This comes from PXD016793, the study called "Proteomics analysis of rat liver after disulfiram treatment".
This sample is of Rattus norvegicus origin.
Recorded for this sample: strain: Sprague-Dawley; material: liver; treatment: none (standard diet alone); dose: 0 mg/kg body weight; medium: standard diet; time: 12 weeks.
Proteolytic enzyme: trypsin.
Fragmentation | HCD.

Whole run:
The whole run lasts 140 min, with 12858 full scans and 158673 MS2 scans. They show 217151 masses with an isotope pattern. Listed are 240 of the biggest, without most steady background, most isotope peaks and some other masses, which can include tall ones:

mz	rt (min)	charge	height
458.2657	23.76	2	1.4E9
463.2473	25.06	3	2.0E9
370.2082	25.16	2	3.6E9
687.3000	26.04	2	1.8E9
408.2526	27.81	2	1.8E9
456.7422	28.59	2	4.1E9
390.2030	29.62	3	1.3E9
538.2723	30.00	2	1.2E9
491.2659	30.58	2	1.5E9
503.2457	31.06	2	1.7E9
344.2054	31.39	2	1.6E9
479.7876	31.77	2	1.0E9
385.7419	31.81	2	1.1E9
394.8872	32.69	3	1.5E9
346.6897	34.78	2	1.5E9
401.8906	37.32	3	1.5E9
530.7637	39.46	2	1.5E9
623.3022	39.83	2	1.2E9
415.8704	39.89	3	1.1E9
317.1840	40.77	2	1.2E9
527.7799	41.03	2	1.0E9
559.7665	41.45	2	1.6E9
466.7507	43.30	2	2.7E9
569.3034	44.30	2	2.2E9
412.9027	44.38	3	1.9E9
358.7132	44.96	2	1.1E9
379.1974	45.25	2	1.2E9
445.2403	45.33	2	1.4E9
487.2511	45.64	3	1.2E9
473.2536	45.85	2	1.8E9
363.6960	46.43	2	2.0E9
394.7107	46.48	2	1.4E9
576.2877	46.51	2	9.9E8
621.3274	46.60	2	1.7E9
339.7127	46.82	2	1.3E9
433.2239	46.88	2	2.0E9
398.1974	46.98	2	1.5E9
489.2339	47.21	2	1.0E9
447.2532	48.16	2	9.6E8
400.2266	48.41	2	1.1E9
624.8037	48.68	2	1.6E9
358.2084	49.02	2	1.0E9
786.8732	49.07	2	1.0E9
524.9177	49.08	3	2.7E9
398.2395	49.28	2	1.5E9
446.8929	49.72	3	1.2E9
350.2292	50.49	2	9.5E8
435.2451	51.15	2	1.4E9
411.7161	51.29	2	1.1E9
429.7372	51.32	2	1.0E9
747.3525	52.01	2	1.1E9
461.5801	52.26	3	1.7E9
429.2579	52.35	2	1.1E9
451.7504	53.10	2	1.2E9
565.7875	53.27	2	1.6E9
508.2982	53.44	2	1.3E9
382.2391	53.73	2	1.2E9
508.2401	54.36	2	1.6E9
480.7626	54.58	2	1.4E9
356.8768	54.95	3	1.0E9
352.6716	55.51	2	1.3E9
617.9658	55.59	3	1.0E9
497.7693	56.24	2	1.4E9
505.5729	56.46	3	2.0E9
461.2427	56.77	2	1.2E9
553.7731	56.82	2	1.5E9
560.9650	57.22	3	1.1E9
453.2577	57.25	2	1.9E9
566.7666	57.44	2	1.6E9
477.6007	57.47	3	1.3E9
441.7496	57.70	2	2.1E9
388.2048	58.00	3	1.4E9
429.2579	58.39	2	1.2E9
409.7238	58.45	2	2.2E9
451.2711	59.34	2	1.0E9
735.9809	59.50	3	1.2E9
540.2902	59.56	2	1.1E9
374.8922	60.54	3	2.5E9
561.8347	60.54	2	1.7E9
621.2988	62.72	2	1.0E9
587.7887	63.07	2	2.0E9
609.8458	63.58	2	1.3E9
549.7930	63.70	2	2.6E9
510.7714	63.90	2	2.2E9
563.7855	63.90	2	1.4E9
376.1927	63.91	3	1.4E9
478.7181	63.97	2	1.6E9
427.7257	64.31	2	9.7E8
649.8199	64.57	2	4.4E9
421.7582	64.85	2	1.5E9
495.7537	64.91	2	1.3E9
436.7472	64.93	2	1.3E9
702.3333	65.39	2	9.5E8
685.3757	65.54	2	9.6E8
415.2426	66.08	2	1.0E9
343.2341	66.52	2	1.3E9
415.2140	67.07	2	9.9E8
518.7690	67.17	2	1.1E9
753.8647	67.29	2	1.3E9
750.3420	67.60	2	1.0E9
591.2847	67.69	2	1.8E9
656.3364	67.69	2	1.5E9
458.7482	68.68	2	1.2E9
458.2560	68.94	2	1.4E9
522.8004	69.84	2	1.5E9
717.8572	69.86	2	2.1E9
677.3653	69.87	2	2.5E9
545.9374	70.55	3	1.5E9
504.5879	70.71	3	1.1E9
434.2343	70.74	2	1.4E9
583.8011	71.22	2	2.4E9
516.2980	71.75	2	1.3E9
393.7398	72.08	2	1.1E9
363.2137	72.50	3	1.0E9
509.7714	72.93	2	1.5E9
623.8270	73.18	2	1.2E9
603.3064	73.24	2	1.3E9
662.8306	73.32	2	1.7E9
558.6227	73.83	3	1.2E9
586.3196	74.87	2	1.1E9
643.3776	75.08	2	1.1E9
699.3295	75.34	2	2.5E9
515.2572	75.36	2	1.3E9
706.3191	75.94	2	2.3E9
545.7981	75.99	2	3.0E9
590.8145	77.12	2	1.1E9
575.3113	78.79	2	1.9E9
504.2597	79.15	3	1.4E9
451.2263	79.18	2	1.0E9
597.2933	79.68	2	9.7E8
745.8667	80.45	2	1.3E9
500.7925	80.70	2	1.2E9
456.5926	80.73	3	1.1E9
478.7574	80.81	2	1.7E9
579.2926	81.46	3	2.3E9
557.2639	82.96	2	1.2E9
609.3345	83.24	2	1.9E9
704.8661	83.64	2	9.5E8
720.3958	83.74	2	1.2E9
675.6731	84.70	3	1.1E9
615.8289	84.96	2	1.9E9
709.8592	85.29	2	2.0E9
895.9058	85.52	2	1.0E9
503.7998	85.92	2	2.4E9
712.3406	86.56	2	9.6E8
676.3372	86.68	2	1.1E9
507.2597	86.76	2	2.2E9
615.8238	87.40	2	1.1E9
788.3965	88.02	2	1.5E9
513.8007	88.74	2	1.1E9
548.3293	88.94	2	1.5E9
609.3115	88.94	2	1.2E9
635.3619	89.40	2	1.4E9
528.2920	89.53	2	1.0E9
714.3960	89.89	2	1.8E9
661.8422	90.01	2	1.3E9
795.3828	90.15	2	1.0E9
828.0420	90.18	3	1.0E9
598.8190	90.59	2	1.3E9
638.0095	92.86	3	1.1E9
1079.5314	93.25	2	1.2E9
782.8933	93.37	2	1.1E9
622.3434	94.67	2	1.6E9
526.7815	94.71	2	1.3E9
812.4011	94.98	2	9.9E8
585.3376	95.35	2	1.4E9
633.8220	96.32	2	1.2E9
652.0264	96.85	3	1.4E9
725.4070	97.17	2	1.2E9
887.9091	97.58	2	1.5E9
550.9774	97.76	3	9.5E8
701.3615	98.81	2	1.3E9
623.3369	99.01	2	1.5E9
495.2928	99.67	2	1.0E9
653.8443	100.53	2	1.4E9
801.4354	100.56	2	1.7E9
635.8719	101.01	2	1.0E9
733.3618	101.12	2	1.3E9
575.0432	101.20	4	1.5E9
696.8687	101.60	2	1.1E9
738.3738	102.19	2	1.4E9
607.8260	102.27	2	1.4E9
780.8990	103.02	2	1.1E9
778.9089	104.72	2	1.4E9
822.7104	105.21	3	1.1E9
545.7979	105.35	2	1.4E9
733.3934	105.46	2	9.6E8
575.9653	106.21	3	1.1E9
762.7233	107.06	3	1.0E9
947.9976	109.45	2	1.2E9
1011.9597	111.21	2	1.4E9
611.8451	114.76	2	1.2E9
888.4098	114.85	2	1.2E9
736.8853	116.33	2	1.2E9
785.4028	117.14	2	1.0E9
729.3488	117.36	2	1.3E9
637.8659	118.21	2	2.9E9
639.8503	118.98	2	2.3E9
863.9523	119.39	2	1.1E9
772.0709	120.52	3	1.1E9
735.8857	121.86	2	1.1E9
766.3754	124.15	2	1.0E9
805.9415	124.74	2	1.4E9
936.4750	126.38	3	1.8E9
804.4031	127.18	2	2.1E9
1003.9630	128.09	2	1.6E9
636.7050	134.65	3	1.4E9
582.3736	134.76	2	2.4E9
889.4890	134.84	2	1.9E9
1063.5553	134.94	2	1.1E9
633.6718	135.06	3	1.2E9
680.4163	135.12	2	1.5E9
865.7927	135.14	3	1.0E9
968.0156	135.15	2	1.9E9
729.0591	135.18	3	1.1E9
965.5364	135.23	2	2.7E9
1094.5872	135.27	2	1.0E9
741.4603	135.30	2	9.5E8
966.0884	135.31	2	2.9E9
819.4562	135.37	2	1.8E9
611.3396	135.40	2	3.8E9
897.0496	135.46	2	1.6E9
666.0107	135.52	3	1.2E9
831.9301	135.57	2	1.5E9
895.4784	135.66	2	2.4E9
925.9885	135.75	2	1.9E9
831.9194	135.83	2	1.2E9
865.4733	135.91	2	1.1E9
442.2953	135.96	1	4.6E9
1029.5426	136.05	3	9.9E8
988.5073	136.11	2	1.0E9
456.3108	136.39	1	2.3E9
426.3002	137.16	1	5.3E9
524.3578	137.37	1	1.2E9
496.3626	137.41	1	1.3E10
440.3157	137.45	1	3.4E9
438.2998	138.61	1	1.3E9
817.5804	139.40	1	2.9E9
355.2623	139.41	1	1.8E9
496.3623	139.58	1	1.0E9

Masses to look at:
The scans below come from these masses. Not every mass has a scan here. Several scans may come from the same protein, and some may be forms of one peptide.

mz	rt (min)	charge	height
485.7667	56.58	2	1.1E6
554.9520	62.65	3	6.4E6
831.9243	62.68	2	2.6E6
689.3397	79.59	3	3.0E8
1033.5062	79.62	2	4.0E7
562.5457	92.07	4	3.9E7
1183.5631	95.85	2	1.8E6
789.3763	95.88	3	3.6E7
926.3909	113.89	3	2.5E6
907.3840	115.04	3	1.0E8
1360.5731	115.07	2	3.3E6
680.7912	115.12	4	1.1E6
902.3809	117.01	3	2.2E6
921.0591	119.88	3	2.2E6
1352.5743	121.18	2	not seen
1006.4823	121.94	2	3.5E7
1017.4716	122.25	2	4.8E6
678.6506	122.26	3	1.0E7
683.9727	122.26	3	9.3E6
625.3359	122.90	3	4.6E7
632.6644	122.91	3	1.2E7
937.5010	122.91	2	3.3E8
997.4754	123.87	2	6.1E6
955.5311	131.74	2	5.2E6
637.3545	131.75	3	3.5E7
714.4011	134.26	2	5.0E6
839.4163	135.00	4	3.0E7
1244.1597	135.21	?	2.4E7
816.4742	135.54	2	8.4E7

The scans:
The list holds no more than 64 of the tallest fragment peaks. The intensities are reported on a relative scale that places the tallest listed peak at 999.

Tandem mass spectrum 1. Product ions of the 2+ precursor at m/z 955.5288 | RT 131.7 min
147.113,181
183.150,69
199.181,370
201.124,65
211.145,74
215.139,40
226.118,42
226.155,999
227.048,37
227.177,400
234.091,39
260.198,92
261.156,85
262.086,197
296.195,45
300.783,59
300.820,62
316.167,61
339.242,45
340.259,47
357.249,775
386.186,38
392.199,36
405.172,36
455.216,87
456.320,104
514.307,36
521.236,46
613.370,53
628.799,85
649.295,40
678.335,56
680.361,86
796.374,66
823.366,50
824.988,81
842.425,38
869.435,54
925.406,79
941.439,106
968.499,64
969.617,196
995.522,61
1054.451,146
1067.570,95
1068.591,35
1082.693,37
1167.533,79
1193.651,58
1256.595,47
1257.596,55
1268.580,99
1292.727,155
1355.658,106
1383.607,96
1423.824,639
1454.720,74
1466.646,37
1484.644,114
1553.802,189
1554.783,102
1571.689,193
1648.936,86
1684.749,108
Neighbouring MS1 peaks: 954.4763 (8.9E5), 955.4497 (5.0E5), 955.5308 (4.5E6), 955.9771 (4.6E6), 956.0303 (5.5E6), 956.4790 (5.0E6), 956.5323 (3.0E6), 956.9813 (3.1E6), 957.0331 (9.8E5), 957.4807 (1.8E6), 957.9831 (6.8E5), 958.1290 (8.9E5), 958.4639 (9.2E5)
Ranking: {"TC[+57.0215]PKPDELPFAVVVPLK": "99%"}
Fragment ions: y1 (147.113), int LP-CO (183.150), int LP (211.145), int PK (226.155), a2 (234.091), y2 (260.198), b2 (262.086), int VVP (296.195), int PFA (316.167), y3 (357.249), int C[+57.0215]PK (386.186), int PDEL (455.216), y4 (456.320), int PFAVVV (613.370), b11^2+ (628.799), b12^2+ (678.335), int PKPDEL (680.361), y15^2+ (824.988), b8 (941.439), y9 (969.617), y10 (1082.693), b10-H2O (1167.533), b11 (1256.595), b11 isotope (1257.596), b12 (1355.658), y13 (1423.824), b13 (1454.720), b14 (1553.802)
Probable co-eluting peptide: LILSTDTLEEFQEMNK (2+, m/z 955.98): b2 (227.177), y2 (261.156), b3 (340.259), y3 (392.199), y4 (521.236), y5 (649.295), y7 (925.406), y8 (1054.451), y10 (1268.580), y11 (1383.607), y13 (1571.689)

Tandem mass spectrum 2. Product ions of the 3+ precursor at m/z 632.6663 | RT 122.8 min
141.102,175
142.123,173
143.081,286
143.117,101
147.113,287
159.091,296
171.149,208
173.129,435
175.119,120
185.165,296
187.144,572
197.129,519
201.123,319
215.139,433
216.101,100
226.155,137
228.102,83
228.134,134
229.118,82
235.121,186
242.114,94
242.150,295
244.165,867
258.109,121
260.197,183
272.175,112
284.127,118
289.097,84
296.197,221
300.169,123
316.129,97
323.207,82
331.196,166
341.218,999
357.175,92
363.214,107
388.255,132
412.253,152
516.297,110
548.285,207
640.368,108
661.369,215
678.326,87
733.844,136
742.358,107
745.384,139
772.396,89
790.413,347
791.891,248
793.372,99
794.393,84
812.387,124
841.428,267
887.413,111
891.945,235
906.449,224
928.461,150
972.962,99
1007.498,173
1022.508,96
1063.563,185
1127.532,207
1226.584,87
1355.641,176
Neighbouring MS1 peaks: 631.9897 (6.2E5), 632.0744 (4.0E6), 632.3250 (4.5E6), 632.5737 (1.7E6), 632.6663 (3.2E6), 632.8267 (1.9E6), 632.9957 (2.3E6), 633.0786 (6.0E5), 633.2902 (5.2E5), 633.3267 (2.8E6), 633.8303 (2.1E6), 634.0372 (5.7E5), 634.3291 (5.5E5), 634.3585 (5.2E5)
Ranking: {"ITVVQEVDTVEIC[+57.0215]GALK with a sodium ion in place of a proton (+21.982 Da) (unlocalised)": "90%"}
Fragment ions: y1 (147.113), a2 (187.144), b2-H2O (197.129), b2 (215.139), int GAL (242.150), y2 (260.197), int C[+57.0215]GA (289.097), b3-H2O (296.197), int VQE (357.175), y4 (388.255), y5 (548.285), y6 (661.369), y12^2+ (678.326), y13-NH3^2+ (733.844), y13^2+ (742.358), y7-H2O (772.396), y7 (790.413), y14^2+ (791.891), y15^2+ (841.428), y16^2+ (891.945), b8 (906.449), b9 (1007.498), y10 (1127.532), y12 (1355.641)

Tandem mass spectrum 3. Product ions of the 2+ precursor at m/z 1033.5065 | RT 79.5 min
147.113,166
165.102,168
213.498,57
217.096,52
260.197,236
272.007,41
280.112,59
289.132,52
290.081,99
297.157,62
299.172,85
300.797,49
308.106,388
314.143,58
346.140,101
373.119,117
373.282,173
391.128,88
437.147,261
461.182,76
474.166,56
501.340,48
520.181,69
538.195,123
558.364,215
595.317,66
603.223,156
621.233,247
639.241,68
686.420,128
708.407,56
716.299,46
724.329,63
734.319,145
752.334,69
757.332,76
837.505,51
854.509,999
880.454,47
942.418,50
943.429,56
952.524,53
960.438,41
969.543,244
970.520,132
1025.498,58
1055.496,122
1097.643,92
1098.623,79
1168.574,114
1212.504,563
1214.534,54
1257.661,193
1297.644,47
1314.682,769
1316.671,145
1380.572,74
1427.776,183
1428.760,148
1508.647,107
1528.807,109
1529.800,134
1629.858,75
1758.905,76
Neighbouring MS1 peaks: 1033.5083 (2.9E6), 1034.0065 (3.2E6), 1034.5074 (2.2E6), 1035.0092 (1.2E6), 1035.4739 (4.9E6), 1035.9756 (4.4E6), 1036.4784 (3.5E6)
Ranking: {"FC[+57.0215]ETTIGC[+57.0215]KDPAQGQLLK": "99%"}
Fragment ions: y1 (147.113), y2 (260.197), a2 (280.112), int C[+57.0215]K (289.132), int C[+57.0215]E (290.081), int PAQ (297.157), int GQL (299.172), b2 (308.106), int QGQ (314.143), int C[+57.0215]ET-H2O (373.119), y3 (373.282), int C[+57.0215]ET (391.128), b3 (437.147), int GC[+57.0215]KD (461.182), y4 (501.340), b4-H2O (520.181), b4 (538.195), y5 (558.364), int PAQGQL (595.317), b5-H2O (621.233), b5 (639.241), y6 (686.420), a6 (724.329), b6-H2O (734.319), b6 (752.334), y8 (854.509), y9 (969.543), y10 (1097.643), b10 (1212.504), y11 (1257.661), y12-NH3 (1297.644), y12 (1314.682), b12 (1380.572), y13 (1427.776), b13 (1508.647), y14 (1528.807), y14 isotope (1529.800), y15 (1629.858), y16 (1758.905)

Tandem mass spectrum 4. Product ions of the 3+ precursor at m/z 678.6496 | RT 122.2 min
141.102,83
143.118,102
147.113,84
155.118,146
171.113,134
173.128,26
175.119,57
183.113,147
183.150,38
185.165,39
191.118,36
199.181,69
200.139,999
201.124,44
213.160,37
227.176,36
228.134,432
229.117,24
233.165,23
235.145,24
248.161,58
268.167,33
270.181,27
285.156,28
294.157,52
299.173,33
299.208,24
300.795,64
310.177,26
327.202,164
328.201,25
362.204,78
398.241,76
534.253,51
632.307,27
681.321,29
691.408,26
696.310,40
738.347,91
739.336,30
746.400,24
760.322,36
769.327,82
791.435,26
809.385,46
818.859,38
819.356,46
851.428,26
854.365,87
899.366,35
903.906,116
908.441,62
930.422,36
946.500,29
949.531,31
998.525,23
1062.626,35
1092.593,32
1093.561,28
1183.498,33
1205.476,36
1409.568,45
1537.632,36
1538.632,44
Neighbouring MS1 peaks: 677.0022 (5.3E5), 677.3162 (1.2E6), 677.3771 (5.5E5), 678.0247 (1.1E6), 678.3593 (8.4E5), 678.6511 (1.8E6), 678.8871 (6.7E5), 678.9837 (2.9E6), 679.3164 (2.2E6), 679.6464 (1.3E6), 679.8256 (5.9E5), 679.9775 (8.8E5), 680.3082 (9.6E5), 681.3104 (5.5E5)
Ranking: {"NIVAVGAGFC[+57.0215]DGLGFGDNTK plus a sodium ion in place of a proton (+21.982 Da), site not determined": "90%"}
Fragment ions: int VA-CO (143.118), y1 (147.113), int VA (171.113), int IV-CO (185.165), a2 (200.139), int IV (213.160), b2 (228.134), y2 (248.161), int VAV (270.181), int VGAG (285.156), int AVGA (299.173), a3 (299.208), b3-NH3 (310.177), b3 (327.202), y3 (362.204), b4 (398.241), y5 (534.253), y6 (681.321), y7 (738.347), y15-H2O^2+ (760.322), y15^2+ (769.327), y16^2+ (818.859), y16^2+ isotope (819.356), y8 (851.428), y17^2+ (854.365), y18^2+ (903.906), y9 (908.441), b12 (1183.498), y11 (1205.476), y13 (1409.568), y15 (1537.632), y15 isotope (1538.632)

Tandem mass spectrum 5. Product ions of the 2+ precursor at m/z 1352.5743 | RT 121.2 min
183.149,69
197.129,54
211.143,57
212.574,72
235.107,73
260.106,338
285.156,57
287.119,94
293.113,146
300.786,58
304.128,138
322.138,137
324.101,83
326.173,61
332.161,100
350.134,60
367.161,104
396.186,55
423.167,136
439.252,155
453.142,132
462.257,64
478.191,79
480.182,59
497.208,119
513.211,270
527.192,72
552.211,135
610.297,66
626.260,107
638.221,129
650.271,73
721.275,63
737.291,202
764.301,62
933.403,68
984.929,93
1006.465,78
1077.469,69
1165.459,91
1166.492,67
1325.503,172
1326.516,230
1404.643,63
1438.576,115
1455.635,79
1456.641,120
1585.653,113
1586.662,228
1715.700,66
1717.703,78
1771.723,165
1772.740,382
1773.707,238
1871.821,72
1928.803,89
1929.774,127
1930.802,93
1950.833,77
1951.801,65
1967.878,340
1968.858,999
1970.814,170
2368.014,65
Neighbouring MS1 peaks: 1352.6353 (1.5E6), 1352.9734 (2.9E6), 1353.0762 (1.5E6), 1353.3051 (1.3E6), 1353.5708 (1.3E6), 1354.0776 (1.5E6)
Ranking: {"VC[+57.0215]YEGQPVGEFIC[+57.0215]C[+57.0215]LQNHPEHM": "99%"}
Fragment ions: b2 (260.106), y2 (287.119), int YEG (350.134), b3 (423.167), int C[+57.0215]YE (453.142), int YEGQ (478.191), y4 (513.211), b4 (552.211), y5 (650.271), b6 (737.291), y6 (764.301), b8 (933.403), y9 (1165.459), y10 (1325.503), y10 isotope (1326.516), y11 (1438.576), y12 (1585.653), y14 (1771.723), y16-NH3 (1950.833), y16 (1967.878)

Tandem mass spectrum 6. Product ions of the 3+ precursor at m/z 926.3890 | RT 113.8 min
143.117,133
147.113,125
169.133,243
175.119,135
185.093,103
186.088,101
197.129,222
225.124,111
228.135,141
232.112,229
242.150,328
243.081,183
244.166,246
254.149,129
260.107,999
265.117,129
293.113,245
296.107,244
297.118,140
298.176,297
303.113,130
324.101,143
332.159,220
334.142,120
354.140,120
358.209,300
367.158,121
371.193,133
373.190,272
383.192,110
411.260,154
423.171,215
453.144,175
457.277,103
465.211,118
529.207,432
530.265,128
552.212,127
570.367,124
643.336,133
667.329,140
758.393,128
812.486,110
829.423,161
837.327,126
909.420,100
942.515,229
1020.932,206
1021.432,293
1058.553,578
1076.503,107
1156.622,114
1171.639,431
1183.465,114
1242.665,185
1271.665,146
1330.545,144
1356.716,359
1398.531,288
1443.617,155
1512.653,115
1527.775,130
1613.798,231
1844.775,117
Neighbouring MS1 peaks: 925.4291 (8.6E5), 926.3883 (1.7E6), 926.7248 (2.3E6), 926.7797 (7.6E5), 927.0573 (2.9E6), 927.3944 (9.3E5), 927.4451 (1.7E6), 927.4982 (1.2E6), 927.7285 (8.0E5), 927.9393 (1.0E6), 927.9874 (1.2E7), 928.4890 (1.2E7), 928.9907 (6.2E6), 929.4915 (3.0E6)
Ranking: {"VC[+57.0215]YEGQPVGEFIC[+57.0215]C[+57.0215]LQNH[+57.0215]PEHM[+15.9949]": "35%"}
Fragment ions: a2 (232.112), int PVG (254.149), b2 (260.107), y2 (303.113), int GEF (334.142), int PVGE (383.192), b3 (423.171), int C[+57.0215]YE (453.144), y4-CH4SO (465.211), y4 (529.207), int PVGEF (530.265), b4 (552.212), y6 (837.327), y16^2+ (1020.932), y16^2+ isotope (1021.432), y21-H2O^2+ (1330.545), y10 (1398.531), y14 (1844.775)

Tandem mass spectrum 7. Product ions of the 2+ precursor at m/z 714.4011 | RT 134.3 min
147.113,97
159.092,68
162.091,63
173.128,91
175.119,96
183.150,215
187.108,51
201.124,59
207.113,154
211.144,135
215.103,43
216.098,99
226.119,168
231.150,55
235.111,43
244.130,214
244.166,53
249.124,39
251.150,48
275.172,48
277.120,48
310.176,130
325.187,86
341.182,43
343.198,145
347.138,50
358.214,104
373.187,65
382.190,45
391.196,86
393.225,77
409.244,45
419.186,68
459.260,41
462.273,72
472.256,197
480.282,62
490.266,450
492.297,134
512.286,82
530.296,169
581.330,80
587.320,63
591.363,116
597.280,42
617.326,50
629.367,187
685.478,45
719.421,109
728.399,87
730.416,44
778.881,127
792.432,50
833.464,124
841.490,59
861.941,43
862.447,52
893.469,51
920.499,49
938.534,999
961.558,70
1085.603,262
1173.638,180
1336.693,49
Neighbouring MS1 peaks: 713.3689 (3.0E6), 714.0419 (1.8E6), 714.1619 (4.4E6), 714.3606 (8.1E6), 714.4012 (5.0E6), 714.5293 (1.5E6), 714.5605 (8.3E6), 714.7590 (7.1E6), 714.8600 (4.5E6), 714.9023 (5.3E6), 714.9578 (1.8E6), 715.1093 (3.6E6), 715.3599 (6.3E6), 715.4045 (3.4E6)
Ranking: {"VDKFPLFTAVYK": "99%"}
Fragment ions: y1 (147.113), int PL-CO (183.150), a2 (187.108), int PL (211.144), b2 (215.103), int DK (244.130), int FT (249.124), y2 (310.176), b3-H2O (325.187), b3 (343.198), int FPL (358.214), int DKF (391.196), y3 (409.244), int PLFT (459.260), y4-H2O (462.273), b4-H2O (472.256), y4 (480.282), b4 (490.266), int PLFTA (530.296), y5 (581.330), b5 (587.320), int PLFTAV (629.367), y6 (728.399), y7 (841.490), y8 (938.534), y9 (1085.603)

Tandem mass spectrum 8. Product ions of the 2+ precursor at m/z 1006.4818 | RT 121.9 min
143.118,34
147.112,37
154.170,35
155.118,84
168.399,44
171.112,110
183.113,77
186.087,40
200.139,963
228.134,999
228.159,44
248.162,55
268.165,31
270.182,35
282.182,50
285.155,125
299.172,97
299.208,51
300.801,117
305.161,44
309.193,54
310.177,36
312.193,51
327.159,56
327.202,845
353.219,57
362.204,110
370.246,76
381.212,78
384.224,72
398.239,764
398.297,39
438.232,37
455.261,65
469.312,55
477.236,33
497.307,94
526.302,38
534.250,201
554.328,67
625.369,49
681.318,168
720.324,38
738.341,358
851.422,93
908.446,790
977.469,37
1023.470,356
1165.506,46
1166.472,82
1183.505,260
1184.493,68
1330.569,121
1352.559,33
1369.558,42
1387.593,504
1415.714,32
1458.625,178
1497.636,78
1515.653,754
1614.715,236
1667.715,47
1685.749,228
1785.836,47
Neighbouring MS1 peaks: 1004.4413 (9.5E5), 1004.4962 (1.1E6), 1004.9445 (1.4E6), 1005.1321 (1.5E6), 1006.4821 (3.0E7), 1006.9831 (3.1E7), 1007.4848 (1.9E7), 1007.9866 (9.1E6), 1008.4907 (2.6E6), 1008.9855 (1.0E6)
Relative to scan 4, this peptide measures about 21.98 Da lighter. Recurring here: scan 4's y1, y2, y3, y5, y6, y7, y8 and y9. Moved by the same mass: scan 4's y11 to 1183.505, y13 to 1387.593, y15 to 1515.653.
Ranking: {"NIVAVGAGFC[+57.0215]DGLGFGDNTK": "99%"}
Fragment ions: int VA-CO (143.118), y1 (147.112), int VA (171.112), int GAG (186.087), a2 (200.139), b2 (228.134), y2 (248.162), int VAV (270.182), int VGAG (285.155), int AVGA (299.172), a3 (299.208), b3-H2O (309.193), b3-NH3 (310.177), b3 (327.202), y3 (362.204), a4 (370.246), b4-NH3 (381.212), b4 (398.239), a5 (469.312), y4 (477.236), b5 (497.307), y5 (534.250), b6 (554.328), b7 (625.369), y6 (681.318), y7-H2O (720.324), y7 (738.341), y8 (851.422), y9 (908.446), y10 (1023.470), y11-NH3 (1166.472), y11 (1183.505), y12 (1330.569), y13 (1387.593), y14 (1458.625), y15-H2O (1497.636), y15 (1515.653), y16 (1614.715), y17 (1685.749)

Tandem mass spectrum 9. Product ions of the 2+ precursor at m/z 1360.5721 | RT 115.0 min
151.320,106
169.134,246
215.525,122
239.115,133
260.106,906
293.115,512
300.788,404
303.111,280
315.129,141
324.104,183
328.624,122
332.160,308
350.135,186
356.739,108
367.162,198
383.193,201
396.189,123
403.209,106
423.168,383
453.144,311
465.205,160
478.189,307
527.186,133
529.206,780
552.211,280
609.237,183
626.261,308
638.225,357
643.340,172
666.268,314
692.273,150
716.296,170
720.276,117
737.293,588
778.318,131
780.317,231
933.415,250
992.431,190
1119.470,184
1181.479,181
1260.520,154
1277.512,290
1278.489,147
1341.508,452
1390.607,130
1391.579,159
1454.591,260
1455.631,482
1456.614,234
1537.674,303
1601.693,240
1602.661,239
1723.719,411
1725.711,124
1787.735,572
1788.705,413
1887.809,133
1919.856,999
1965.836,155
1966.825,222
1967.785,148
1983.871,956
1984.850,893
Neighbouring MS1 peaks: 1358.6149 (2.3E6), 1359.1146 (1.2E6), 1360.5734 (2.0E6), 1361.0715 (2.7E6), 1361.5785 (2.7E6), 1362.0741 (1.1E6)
Against scan 5, this peptide measures about 16.00 Da heavier. Recurring here: that scan's b2, b3, b4, b6 and b8. Shifted by that mass: scan 5's y2 to 303.111, y4 to 529.206, y5 to 666.268, y9 to 1181.479, y10 to 1341.508.
Ranking: {"VC[+57.0215]YEGQPVGEFIC[+57.0215]C[+57.0215]LQNHPEHM[+15.9949]": "99%"}
Fragment ions: y2-CH4SO (239.115), b2 (260.106), int YE (293.115), y2 (303.111), int EGQ (315.129), int C[+57.0215]Y (324.104), int YEG (350.135), int PVGE (383.193), b3 (423.168), int C[+57.0215]YE (453.144), y4 (529.206), b4 (552.211), b5 (609.237), y5 (666.268), b6-NH3 (720.276), b6 (737.293), y6 (780.317), b8 (933.415), y16^2+ (992.431), b10 (1119.470), y9 (1181.479), y10-CH4SO (1277.512), y10 (1341.508), y11-CH4SO (1390.607), y11 (1454.591), y12-CH4SO (1537.674), y12 (1601.693), y14-CH4SO (1723.719), y14 (1787.735), y16-CH4SO (1919.856), y16-H2O (1965.836), y16-NH3 (1966.825), y16 (1983.871)

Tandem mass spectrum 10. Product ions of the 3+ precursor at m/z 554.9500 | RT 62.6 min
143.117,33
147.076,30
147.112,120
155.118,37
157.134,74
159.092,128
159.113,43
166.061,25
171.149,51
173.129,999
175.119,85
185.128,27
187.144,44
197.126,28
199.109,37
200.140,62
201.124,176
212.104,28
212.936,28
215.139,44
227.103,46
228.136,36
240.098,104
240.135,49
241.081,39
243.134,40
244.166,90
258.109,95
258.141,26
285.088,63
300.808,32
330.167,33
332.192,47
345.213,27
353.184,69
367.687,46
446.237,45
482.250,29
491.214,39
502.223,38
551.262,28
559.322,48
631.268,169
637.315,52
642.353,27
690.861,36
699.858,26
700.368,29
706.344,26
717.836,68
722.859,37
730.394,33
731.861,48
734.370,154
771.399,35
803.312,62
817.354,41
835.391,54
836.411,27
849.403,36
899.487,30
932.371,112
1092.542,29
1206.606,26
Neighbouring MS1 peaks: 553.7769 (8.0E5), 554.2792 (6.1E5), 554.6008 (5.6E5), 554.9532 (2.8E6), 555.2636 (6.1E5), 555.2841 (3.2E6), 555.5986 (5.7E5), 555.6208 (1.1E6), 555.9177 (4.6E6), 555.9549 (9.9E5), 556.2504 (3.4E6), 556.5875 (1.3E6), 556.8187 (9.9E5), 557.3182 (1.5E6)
Ranking: {"SIEQLEKEM[+15.9949]LNGQK": "99%"}
Fragment ions: y1 (147.112), a2 (173.129), b2 (201.124), y2-NH3 (258.141), b3 (330.167), y3 (332.192), y4 (446.237), y8^2+ (482.250), y5 (559.322), y6-CH4SO (642.353), y6 (706.344), y12-H2O^2+ (722.859), y12^2+ (731.861), y7-CH4SO (771.399), y7 (835.391), y9 (1092.542)

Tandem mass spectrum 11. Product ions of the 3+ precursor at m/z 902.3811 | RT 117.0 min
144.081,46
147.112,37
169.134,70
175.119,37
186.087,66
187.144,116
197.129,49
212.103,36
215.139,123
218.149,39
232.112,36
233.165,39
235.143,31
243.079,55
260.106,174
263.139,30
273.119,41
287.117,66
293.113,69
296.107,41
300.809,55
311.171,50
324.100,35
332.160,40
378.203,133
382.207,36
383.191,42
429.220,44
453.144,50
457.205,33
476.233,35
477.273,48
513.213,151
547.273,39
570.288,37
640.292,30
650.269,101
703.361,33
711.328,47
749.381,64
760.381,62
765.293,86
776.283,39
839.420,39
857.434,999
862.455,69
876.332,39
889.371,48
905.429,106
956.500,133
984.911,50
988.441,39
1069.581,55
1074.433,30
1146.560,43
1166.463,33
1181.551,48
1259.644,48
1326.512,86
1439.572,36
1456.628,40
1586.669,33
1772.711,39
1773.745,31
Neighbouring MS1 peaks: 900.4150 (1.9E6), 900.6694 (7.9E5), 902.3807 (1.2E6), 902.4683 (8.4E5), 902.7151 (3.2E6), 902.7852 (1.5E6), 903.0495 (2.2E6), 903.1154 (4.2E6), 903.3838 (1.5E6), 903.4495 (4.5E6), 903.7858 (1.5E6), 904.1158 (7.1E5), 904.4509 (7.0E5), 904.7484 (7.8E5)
Against scan 5, this peptide measures about 0.99 Da heavier. The peaks in common include that scan's b2, y2, y4 and y5. Moved by the same mass: scan 5's y6 to 765.293, y9 to 1166.463, y10 to 1326.512, y11 to 1439.572, y12 to 1586.669.
Ranking: {"VC[+57.0215]YEGQPVGEFIC[+57.0215]C[+57.0215]LQN[+0.9840]HPEHM": "98%"}
Fragment ions: a2 (232.112), b2 (260.106), y2 (287.117), int GQPV (382.207), int PVGE (383.191), int C[+57.0215]YE (453.144), y4 (513.213), y5 (650.269), y6 (765.293), y7-NH3 (876.332), y16^2+ (984.911), y8-H2O (988.441), y9 (1166.463), y10 (1326.512), y11 (1439.572), y12 (1586.669), y14 (1772.711)

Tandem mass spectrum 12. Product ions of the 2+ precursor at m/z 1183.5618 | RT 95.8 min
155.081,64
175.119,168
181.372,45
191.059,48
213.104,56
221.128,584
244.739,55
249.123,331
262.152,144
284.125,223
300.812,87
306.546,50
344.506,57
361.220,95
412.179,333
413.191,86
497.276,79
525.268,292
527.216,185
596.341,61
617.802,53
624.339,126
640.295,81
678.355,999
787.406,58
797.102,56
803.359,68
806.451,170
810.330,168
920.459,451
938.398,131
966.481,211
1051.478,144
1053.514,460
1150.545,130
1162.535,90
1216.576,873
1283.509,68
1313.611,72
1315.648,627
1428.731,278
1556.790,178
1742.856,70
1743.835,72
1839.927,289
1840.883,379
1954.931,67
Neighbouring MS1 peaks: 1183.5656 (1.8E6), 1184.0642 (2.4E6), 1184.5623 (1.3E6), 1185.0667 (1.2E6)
Ranking: {"TFYDPGEQIVYSC[+57.0215]KPGYVSR": "99%"}
Fragment ions: int PG (155.081), y1 (175.119), a2 (221.128), b2 (249.123), y2 (262.152), int PGE (284.125), y3 (361.220), int PGEQI (525.268), b4 (527.216), int PGEQIV (624.339), y6 (678.355), y7 (806.451), b7 (810.330), y16^2+ (920.459), b8 (938.398), y8 (966.481), b9 (1051.478), y9 (1053.514), b10 (1150.545), y10 (1216.576), b11 (1313.611), y11 (1315.648), y12 (1428.731), y13 (1556.790), y15 (1742.856), y16 (1839.927), y17 (1954.931)

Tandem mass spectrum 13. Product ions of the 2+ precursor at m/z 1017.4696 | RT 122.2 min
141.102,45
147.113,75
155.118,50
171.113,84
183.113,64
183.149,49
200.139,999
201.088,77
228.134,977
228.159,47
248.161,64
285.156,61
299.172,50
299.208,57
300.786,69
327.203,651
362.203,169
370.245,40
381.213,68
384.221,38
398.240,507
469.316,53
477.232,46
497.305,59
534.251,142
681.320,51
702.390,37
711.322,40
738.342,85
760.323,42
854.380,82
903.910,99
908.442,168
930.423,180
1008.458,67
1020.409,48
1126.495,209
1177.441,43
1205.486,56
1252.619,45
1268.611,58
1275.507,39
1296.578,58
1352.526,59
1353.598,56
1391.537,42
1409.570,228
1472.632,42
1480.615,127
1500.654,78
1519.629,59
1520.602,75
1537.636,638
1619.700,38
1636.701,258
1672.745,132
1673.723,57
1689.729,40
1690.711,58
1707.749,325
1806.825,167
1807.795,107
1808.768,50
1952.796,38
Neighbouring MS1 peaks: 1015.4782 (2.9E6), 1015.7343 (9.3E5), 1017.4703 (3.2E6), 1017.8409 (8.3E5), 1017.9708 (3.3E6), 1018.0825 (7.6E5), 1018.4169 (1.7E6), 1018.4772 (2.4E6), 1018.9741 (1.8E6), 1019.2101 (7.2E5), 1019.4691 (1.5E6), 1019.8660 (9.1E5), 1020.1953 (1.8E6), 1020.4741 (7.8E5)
Same neutral mass as scan 4, at another charge and at about the same time. Shared peaks include that scan's y6, y7, y9, y11, y13, y15, y17^2+ and y18^2+.
Ranking: {"NIVAVGAGFC[+57.0215]DGLGFGDNTK, carrying a sodium ion in place of a proton (+21.982 Da) at an undetermined site": "90%"}
Fragment ions: y1 (147.113), int VA (171.113), a2 (200.139), b2 (228.134), y2 (248.161), int VGAG (285.156), int AVGA (299.172), a3 (299.208), b3 (327.203), y3 (362.203), a4 (370.245), b4-NH3 (381.213), b4 (398.240), a5 (469.316), y4 (477.232), b5 (497.305), y5 (534.251), y6 (681.320), y7 (738.342), y15-H2O^2+ (760.323), y17^2+ (854.380), y18^2+ (903.910), y9 (908.442), precursor-H2O^2+ (1008.458), b11 (1126.495), y11 (1205.486), y13 (1409.570), y14 (1480.615), y15-H2O (1519.629), y15-NH3 (1520.602), y15 (1537.636), y16 (1636.701), b17 (1672.745), y17-H2O (1689.729), y17-NH3 (1690.711), y17 (1707.749), y18 (1806.825)

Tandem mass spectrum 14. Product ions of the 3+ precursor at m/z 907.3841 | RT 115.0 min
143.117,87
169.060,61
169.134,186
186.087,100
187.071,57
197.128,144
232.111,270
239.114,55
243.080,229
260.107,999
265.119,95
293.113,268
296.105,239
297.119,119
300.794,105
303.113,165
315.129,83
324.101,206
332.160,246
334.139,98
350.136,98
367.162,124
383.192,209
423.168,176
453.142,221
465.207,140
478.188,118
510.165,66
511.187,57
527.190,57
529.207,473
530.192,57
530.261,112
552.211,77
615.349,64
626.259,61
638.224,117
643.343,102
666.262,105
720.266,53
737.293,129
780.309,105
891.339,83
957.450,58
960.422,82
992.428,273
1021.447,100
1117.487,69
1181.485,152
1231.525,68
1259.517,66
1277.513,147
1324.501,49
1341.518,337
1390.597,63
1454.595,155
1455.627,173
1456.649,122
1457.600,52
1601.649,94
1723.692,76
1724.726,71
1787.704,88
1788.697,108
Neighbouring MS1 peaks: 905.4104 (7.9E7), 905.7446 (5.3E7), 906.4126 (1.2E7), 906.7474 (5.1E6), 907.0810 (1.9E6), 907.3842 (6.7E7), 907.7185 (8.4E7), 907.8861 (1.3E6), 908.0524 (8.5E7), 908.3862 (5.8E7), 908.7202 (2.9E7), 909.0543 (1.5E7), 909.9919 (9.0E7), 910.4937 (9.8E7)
The same neutral mass as scan 9, at another charge and at about the same time. The peaks in common include scan 9's y4, y5, y6, y9, y10, y11, y14 and y16^2+.
Ranking: {"VC[+57.0215]YEGQPVGEFIC[+57.0215]C[+57.0215]LQNHPEHM[+15.9949]": "99%"}
Fragment ions: int EG-H2O (169.060), int PV-CO (169.134), int GQ (186.087), int EG (187.071), int PV (197.128), a2 (232.111), y2-CH4SO (239.114), b2 (260.107), int YE-CO (265.119), int YE (293.113), int C[+57.0215]Y-CO (296.105), int EGQ-H2O (297.119), y2 (303.113), int EGQ (315.129), int C[+57.0215]Y (324.101), int GEF (334.139), int YEG (350.136), int PVGE (383.192), b3 (423.168), int C[+57.0215]YE (453.142), y4-CH4SO (465.207), int C[+57.0215]YEG (510.165), y4-H2O (511.187), y4 (529.207), int PVGEF (530.261), b4 (552.211), int PVGEFI (643.343), y5 (666.262), b6-NH3 (720.266), b6 (737.293), y6 (780.309), y7-NH3 (891.339), y8-CH4SO (957.450), y16^2+ (992.428), y8 (1021.447), y9-CH4SO (1117.487), y9 (1181.485), y10-CH4SO (1277.513), y10-NH3 (1324.501), y10 (1341.518), y11-CH4SO (1390.597), y11 (1454.595), y12 (1601.649), y14 (1787.704), y14 isotope (1788.697)

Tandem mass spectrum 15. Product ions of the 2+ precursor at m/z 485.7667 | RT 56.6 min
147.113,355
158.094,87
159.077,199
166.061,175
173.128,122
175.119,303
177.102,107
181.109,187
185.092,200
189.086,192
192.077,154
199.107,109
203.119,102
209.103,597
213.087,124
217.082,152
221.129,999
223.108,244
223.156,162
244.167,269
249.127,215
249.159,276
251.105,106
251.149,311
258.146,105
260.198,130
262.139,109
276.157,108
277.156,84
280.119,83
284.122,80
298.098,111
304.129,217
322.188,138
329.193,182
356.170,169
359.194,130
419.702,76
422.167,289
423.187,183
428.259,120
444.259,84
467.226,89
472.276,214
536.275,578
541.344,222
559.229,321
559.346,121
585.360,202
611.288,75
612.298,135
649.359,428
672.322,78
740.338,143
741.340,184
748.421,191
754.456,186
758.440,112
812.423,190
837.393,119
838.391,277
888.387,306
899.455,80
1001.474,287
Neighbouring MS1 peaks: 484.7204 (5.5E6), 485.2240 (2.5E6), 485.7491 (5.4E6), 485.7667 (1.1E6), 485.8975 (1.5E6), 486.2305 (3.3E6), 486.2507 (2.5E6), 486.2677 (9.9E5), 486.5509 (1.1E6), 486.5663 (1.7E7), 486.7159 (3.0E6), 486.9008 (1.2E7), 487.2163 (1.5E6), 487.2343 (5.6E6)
Ranking: {"DPAQGQ[+0.9840]LLK": "70%"}
Fragment ions: y1 (147.113), a2 (185.092), b2 (213.087), y2 (260.198), b3 (284.122), y5 (559.346), y7 (758.440)

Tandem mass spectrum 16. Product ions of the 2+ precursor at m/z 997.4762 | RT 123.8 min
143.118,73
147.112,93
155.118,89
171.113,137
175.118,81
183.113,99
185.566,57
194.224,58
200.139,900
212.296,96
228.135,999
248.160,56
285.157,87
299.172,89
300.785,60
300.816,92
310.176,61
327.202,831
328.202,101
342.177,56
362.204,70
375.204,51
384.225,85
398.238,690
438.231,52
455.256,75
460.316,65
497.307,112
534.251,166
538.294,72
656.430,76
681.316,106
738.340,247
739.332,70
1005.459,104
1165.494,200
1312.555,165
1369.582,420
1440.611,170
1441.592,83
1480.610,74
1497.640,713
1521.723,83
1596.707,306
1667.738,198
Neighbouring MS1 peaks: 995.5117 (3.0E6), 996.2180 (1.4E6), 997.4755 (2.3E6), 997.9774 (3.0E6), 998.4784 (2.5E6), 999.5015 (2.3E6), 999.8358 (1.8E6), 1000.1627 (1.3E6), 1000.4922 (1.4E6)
Against scan 8, the neutral mass is about 18.01 Da lighter. The peaks in common include scan 8's b4, b5, y1, y2, y3, y5, y6 and y7. Moved by the same mass: scan 8's y10 to 1005.459, y11 to 1165.494, y12 to 1312.555, y13 to 1369.582, y14 to 1440.611.
Ranking: {"NIVAVGAGFC[+57.0215]D[-18.0106]GLGFGDNTK": "85%"}
Fragment ions: int VA-CO (143.118), y1 (147.112), int VA (171.113), a2 (200.139), b2 (228.135), y2 (248.160), int VGAG (285.157), int AVGA (299.172), b3-NH3 (310.176), b3 (327.202), y3 (362.204), int GLGF (375.204), b4 (398.238), b5 (497.307), y5 (534.251), y6 (681.316), y7 (738.340), y10 (1005.459), y11 (1165.494), y12 (1312.555), y13 (1369.582), y14 (1440.611), y15-NH3 (1480.610), y15 (1497.640), y16 (1596.707), y17 (1667.738)

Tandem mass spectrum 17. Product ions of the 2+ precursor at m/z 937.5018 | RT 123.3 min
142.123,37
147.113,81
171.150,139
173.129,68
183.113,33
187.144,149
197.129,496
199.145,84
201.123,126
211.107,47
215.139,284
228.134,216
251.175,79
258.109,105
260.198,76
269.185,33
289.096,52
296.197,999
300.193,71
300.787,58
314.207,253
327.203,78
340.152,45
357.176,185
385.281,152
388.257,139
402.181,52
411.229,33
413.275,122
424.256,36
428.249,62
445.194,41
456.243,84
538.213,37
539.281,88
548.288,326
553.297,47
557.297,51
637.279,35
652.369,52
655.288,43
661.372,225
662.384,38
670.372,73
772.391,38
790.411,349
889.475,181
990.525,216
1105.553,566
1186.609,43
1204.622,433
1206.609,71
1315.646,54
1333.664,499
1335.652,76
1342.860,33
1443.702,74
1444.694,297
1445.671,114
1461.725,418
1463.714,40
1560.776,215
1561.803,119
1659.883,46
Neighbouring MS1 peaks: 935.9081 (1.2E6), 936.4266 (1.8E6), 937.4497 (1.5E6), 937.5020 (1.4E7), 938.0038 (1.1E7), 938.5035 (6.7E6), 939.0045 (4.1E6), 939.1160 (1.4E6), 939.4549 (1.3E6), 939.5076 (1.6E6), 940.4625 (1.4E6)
Relative to scan 2, this peptide measures about 21.99 Da lighter. Recurring here: that scan's b2, y1, y2, y4, y5, y6 and y7. Moved by the same mass: that scan's y10 to 1105.553, y12 to 1333.664.
Ranking: {"ITVVQEVDTVEIC[+57.0215]GALK": "99%"}
Fragment ions: y1 (147.113), int VV-CO (171.150), int TV-CO (173.129), int TV-H2O (183.113), a2 (187.144), b2-H2O (197.129), int VV (199.145), int TV (201.123), b2 (215.139), int VQ (228.134), int QE (258.109), y2 (260.198), int C[+57.0215]GA (289.096), b3-H2O (296.197), int TVV (300.193), b3 (314.207), int VVQ (327.203), int VQE (357.176), a4 (385.281), y4 (388.257), int IC[+57.0215]GA (402.181), b4 (413.275), int TVVQ (428.249), int EVDT (445.194), int VVQE (456.243), y5 (548.288), b6-H2O (652.369), y6 (661.372), b6 (670.372), y7-H2O (772.391), y7 (790.411), y8 (889.475), y9 (990.525), y10 (1105.553), y11-H2O (1186.609), y11 (1204.622), y12-H2O (1315.646), y12 (1333.664), y13-H2O (1443.702), y13-NH3 (1444.694), y13 (1461.725), y14 (1560.776), y15 (1659.883)

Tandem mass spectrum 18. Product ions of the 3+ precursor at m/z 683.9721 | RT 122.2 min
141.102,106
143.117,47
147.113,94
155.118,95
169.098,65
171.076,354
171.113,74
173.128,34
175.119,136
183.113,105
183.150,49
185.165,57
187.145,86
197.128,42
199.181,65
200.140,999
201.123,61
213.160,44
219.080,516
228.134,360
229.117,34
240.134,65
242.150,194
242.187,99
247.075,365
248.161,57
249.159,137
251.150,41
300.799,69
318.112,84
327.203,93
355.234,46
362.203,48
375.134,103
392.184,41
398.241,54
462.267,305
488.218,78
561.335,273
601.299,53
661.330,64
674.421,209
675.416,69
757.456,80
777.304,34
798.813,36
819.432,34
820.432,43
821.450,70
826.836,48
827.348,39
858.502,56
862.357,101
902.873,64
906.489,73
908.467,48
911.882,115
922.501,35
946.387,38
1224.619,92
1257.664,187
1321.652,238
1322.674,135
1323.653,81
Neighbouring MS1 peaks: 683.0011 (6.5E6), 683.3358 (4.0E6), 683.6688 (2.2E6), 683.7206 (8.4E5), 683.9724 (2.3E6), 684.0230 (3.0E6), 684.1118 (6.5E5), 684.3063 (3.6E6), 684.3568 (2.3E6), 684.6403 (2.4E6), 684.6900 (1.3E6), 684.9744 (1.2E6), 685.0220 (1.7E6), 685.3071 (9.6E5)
Ranking: {"NIVAVGAGFC[+57.0215]DGLGFGDNTK + a calcium ion in place of two protons (+37.947 Da) (site open)": "40%"}
Fragment ions: y1 (147.113), a2 (200.140), b2 (228.134), y2 (248.161), b3 (327.203), y3 (362.203), b4 (398.241), y15^2+ (777.304), y16^2+ (826.836), y17^2+ (862.357), y9 (946.387)

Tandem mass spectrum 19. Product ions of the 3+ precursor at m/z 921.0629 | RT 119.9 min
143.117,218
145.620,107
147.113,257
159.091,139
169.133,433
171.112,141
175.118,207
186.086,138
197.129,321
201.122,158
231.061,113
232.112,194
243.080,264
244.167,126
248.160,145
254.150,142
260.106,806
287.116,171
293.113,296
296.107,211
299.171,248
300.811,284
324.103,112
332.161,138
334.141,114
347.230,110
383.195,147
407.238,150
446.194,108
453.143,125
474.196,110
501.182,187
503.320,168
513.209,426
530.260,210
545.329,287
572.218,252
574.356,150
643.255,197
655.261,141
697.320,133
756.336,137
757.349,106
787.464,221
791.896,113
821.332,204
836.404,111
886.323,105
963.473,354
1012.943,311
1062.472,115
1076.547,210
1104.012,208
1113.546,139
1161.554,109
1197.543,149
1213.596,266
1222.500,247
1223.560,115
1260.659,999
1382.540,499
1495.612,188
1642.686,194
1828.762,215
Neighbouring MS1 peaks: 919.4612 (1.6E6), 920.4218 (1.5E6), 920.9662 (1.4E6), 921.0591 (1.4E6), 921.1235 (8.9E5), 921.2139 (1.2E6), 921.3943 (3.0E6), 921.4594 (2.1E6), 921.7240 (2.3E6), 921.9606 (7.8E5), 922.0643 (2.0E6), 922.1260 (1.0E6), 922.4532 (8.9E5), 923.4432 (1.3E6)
Relative to scan 5, the neutral mass is about 57.03 Da heavier. Recurring here: that scan's b2, y2 and y4. Moved by the same mass: scan 5's y6 to 821.332, y9 to 1222.500, y10 to 1382.540, y11 to 1495.612, y12 to 1642.686.
Ranking: {"VC[+57.0215]YEGQPVGEFIC[+57.0215]C[+57.0215]LQNH[+57.0215]PEHM": "75%"}
Fragment ions: a2 (232.112), int PVG (254.150), b2 (260.106), y2 (287.116), int C[+57.0215]YE (453.143), y4 (513.209), int PVGEF (530.260), y6 (821.332), y16^2+ (1012.943), y8 (1062.472), y9 (1222.500), y10 (1382.540), y11 (1495.612), y12 (1642.686), y14 (1828.762)

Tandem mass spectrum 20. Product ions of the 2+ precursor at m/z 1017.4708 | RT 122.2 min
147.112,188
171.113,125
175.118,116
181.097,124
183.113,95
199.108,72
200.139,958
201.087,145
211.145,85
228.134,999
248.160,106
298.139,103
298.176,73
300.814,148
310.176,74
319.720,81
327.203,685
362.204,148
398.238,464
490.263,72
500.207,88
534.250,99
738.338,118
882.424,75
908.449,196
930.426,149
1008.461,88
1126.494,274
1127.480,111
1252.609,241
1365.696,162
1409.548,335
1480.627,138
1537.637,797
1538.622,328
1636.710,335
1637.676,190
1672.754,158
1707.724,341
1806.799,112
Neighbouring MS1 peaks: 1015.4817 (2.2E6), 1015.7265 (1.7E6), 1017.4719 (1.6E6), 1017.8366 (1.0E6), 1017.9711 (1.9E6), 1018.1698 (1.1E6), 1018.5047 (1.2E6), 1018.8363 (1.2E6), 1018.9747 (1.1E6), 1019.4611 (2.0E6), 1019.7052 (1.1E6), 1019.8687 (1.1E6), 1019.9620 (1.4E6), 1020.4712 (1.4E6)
The same neutral mass as scan 4, at another charge and at about the same time. Shared peaks include scan 4's y1, y2, y3, y5, y7, y9, y13 and y15.
Ranking: {"NIVAVGAGFC[+57.0215]DGLGFGDNTK and a sodium ion in place of a proton (+21.982 Da), position not fixed by the fragments": "90%"}
Fragment ions: y1 (147.112), int VA (171.113), a2 (200.139), b2 (228.134), y2 (248.160), b3-NH3 (310.176), b3 (327.203), y3 (362.204), b4 (398.238), y5 (534.250), y7 (738.338), y9 (908.449), precursor-H2O^2+ (1008.461), b11 (1126.494), y13 (1409.548), y14 (1480.627), y15 (1537.637), y16 (1636.710), b17 (1672.754), y17 (1707.724), y18 (1806.799)

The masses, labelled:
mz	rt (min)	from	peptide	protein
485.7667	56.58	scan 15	DPAQGQ[+0.9840]LLK (uncertain)	Gpd1, if the peptide is right
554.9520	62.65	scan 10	SIEQLEKEM[+15.9949]LNGQK	Gpd1
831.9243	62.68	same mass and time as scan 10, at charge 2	SIEQLEKEM[+15.9949]LNGQK	Gpd1
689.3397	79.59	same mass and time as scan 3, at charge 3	FC[+57.0215]ETTIGC[+57.0215]KDPAQGQLLK	Gpd1
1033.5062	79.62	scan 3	FC[+57.0215]ETTIGC[+57.0215]KDPAQGQLLK	Gpd1
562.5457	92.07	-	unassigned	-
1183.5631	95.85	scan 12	TFYDPGEQIVYSC[+57.0215]KPGYVSR	Apoh
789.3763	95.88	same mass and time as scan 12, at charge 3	TFYDPGEQIVYSC[+57.0215]KPGYVSR	Apoh
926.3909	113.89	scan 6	VC[+57.0215]YEGQPVGEFIC[+57.0215]C[+57.0215]LQNH[+57.0215]PEHM[+15.9949] (only a guess)	Gpd1, if the peptide is right
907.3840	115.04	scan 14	VC[+57.0215]YEGQPVGEFIC[+57.0215]C[+57.0215]LQNHPEHM[+15.9949]	Gpd1
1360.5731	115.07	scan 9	VC[+57.0215]YEGQPVGEFIC[+57.0215]C[+57.0215]LQNHPEHM[+15.9949]	Gpd1
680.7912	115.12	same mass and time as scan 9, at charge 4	VC[+57.0215]YEGQPVGEFIC[+57.0215]C[+57.0215]LQNHPEHM[+15.9949]	Gpd1
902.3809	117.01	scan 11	VC[+57.0215]YEGQPVGEFIC[+57.0215]C[+57.0215]LQN[+0.9840]HPEHM	Gpd1
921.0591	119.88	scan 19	VC[+57.0215]YEGQPVGEFIC[+57.0215]C[+57.0215]LQNH[+57.0215]PEHM (uncertain)	Gpd1, if the peptide is right
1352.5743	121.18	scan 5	VC[+57.0215]YEGQPVGEFIC[+57.0215]C[+57.0215]LQNHPEHM	Gpd1
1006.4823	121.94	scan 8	NIVAVGAGFC[+57.0215]DGLGFGDNTK	Gpd1
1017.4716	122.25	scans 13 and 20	NIVAVGAGFC[+57.0215]DGLGFGDNTK with a sodium ion in place of a proton (+21.982 Da); the site is not settled	Gpd1
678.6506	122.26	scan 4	NIVAVGAGFC[+57.0215]DGLGFGDNTK + a sodium ion in place of a proton (+21.982 Da) (site open)	Gpd1
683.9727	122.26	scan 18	NIVAVGAGFC[+57.0215]DGLGFGDNTK with a calcium ion in place of two protons (+37.947 Da) (unlocalised) (only a guess)	Gpd1, if the peptide is right
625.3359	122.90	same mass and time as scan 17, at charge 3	ITVVQEVDTVEIC[+57.0215]GALK	Gpd1
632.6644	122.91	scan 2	ITVVQEVDTVEIC[+57.0215]GALK and a sodium ion in place of a proton (+21.982 Da), position not fixed by the fragments	Gpd1
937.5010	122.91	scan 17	ITVVQEVDTVEIC[+57.0215]GALK	Gpd1
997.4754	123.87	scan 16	NIVAVGAGFC[+57.0215]D[-18.0106]GLGFGDNTK	Gpd1
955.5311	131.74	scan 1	TC[+57.0215]PKPDELPFAVVVPLK	Apoh
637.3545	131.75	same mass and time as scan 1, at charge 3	TC[+57.0215]PKPDELPFAVVVPLK	Apoh
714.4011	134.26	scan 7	VDKFPLFTAVYK	Gpd1
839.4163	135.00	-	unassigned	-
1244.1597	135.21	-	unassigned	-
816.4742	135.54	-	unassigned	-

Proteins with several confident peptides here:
- Scans 1 and 12: 2 peptides of Beta-2-glycoprotein 1 (Apoh, A6HK92). These scans cover residues 22-58 of its 345 residues.
- Scans 2, 3, 4, 5, 7, 8, 9, 10, 11, 13, 14, 16, 17 and 20: 6 peptides of Glycerol-3-phosphate dehydrogenase [NAD(+)], cytoplasmic (Gpd1, O35077). These scans cover residues 161-178, 188-224, 283-296 and 316-349 of its 349 residues. Scans 6, 15, 18 and 19 may belong here too.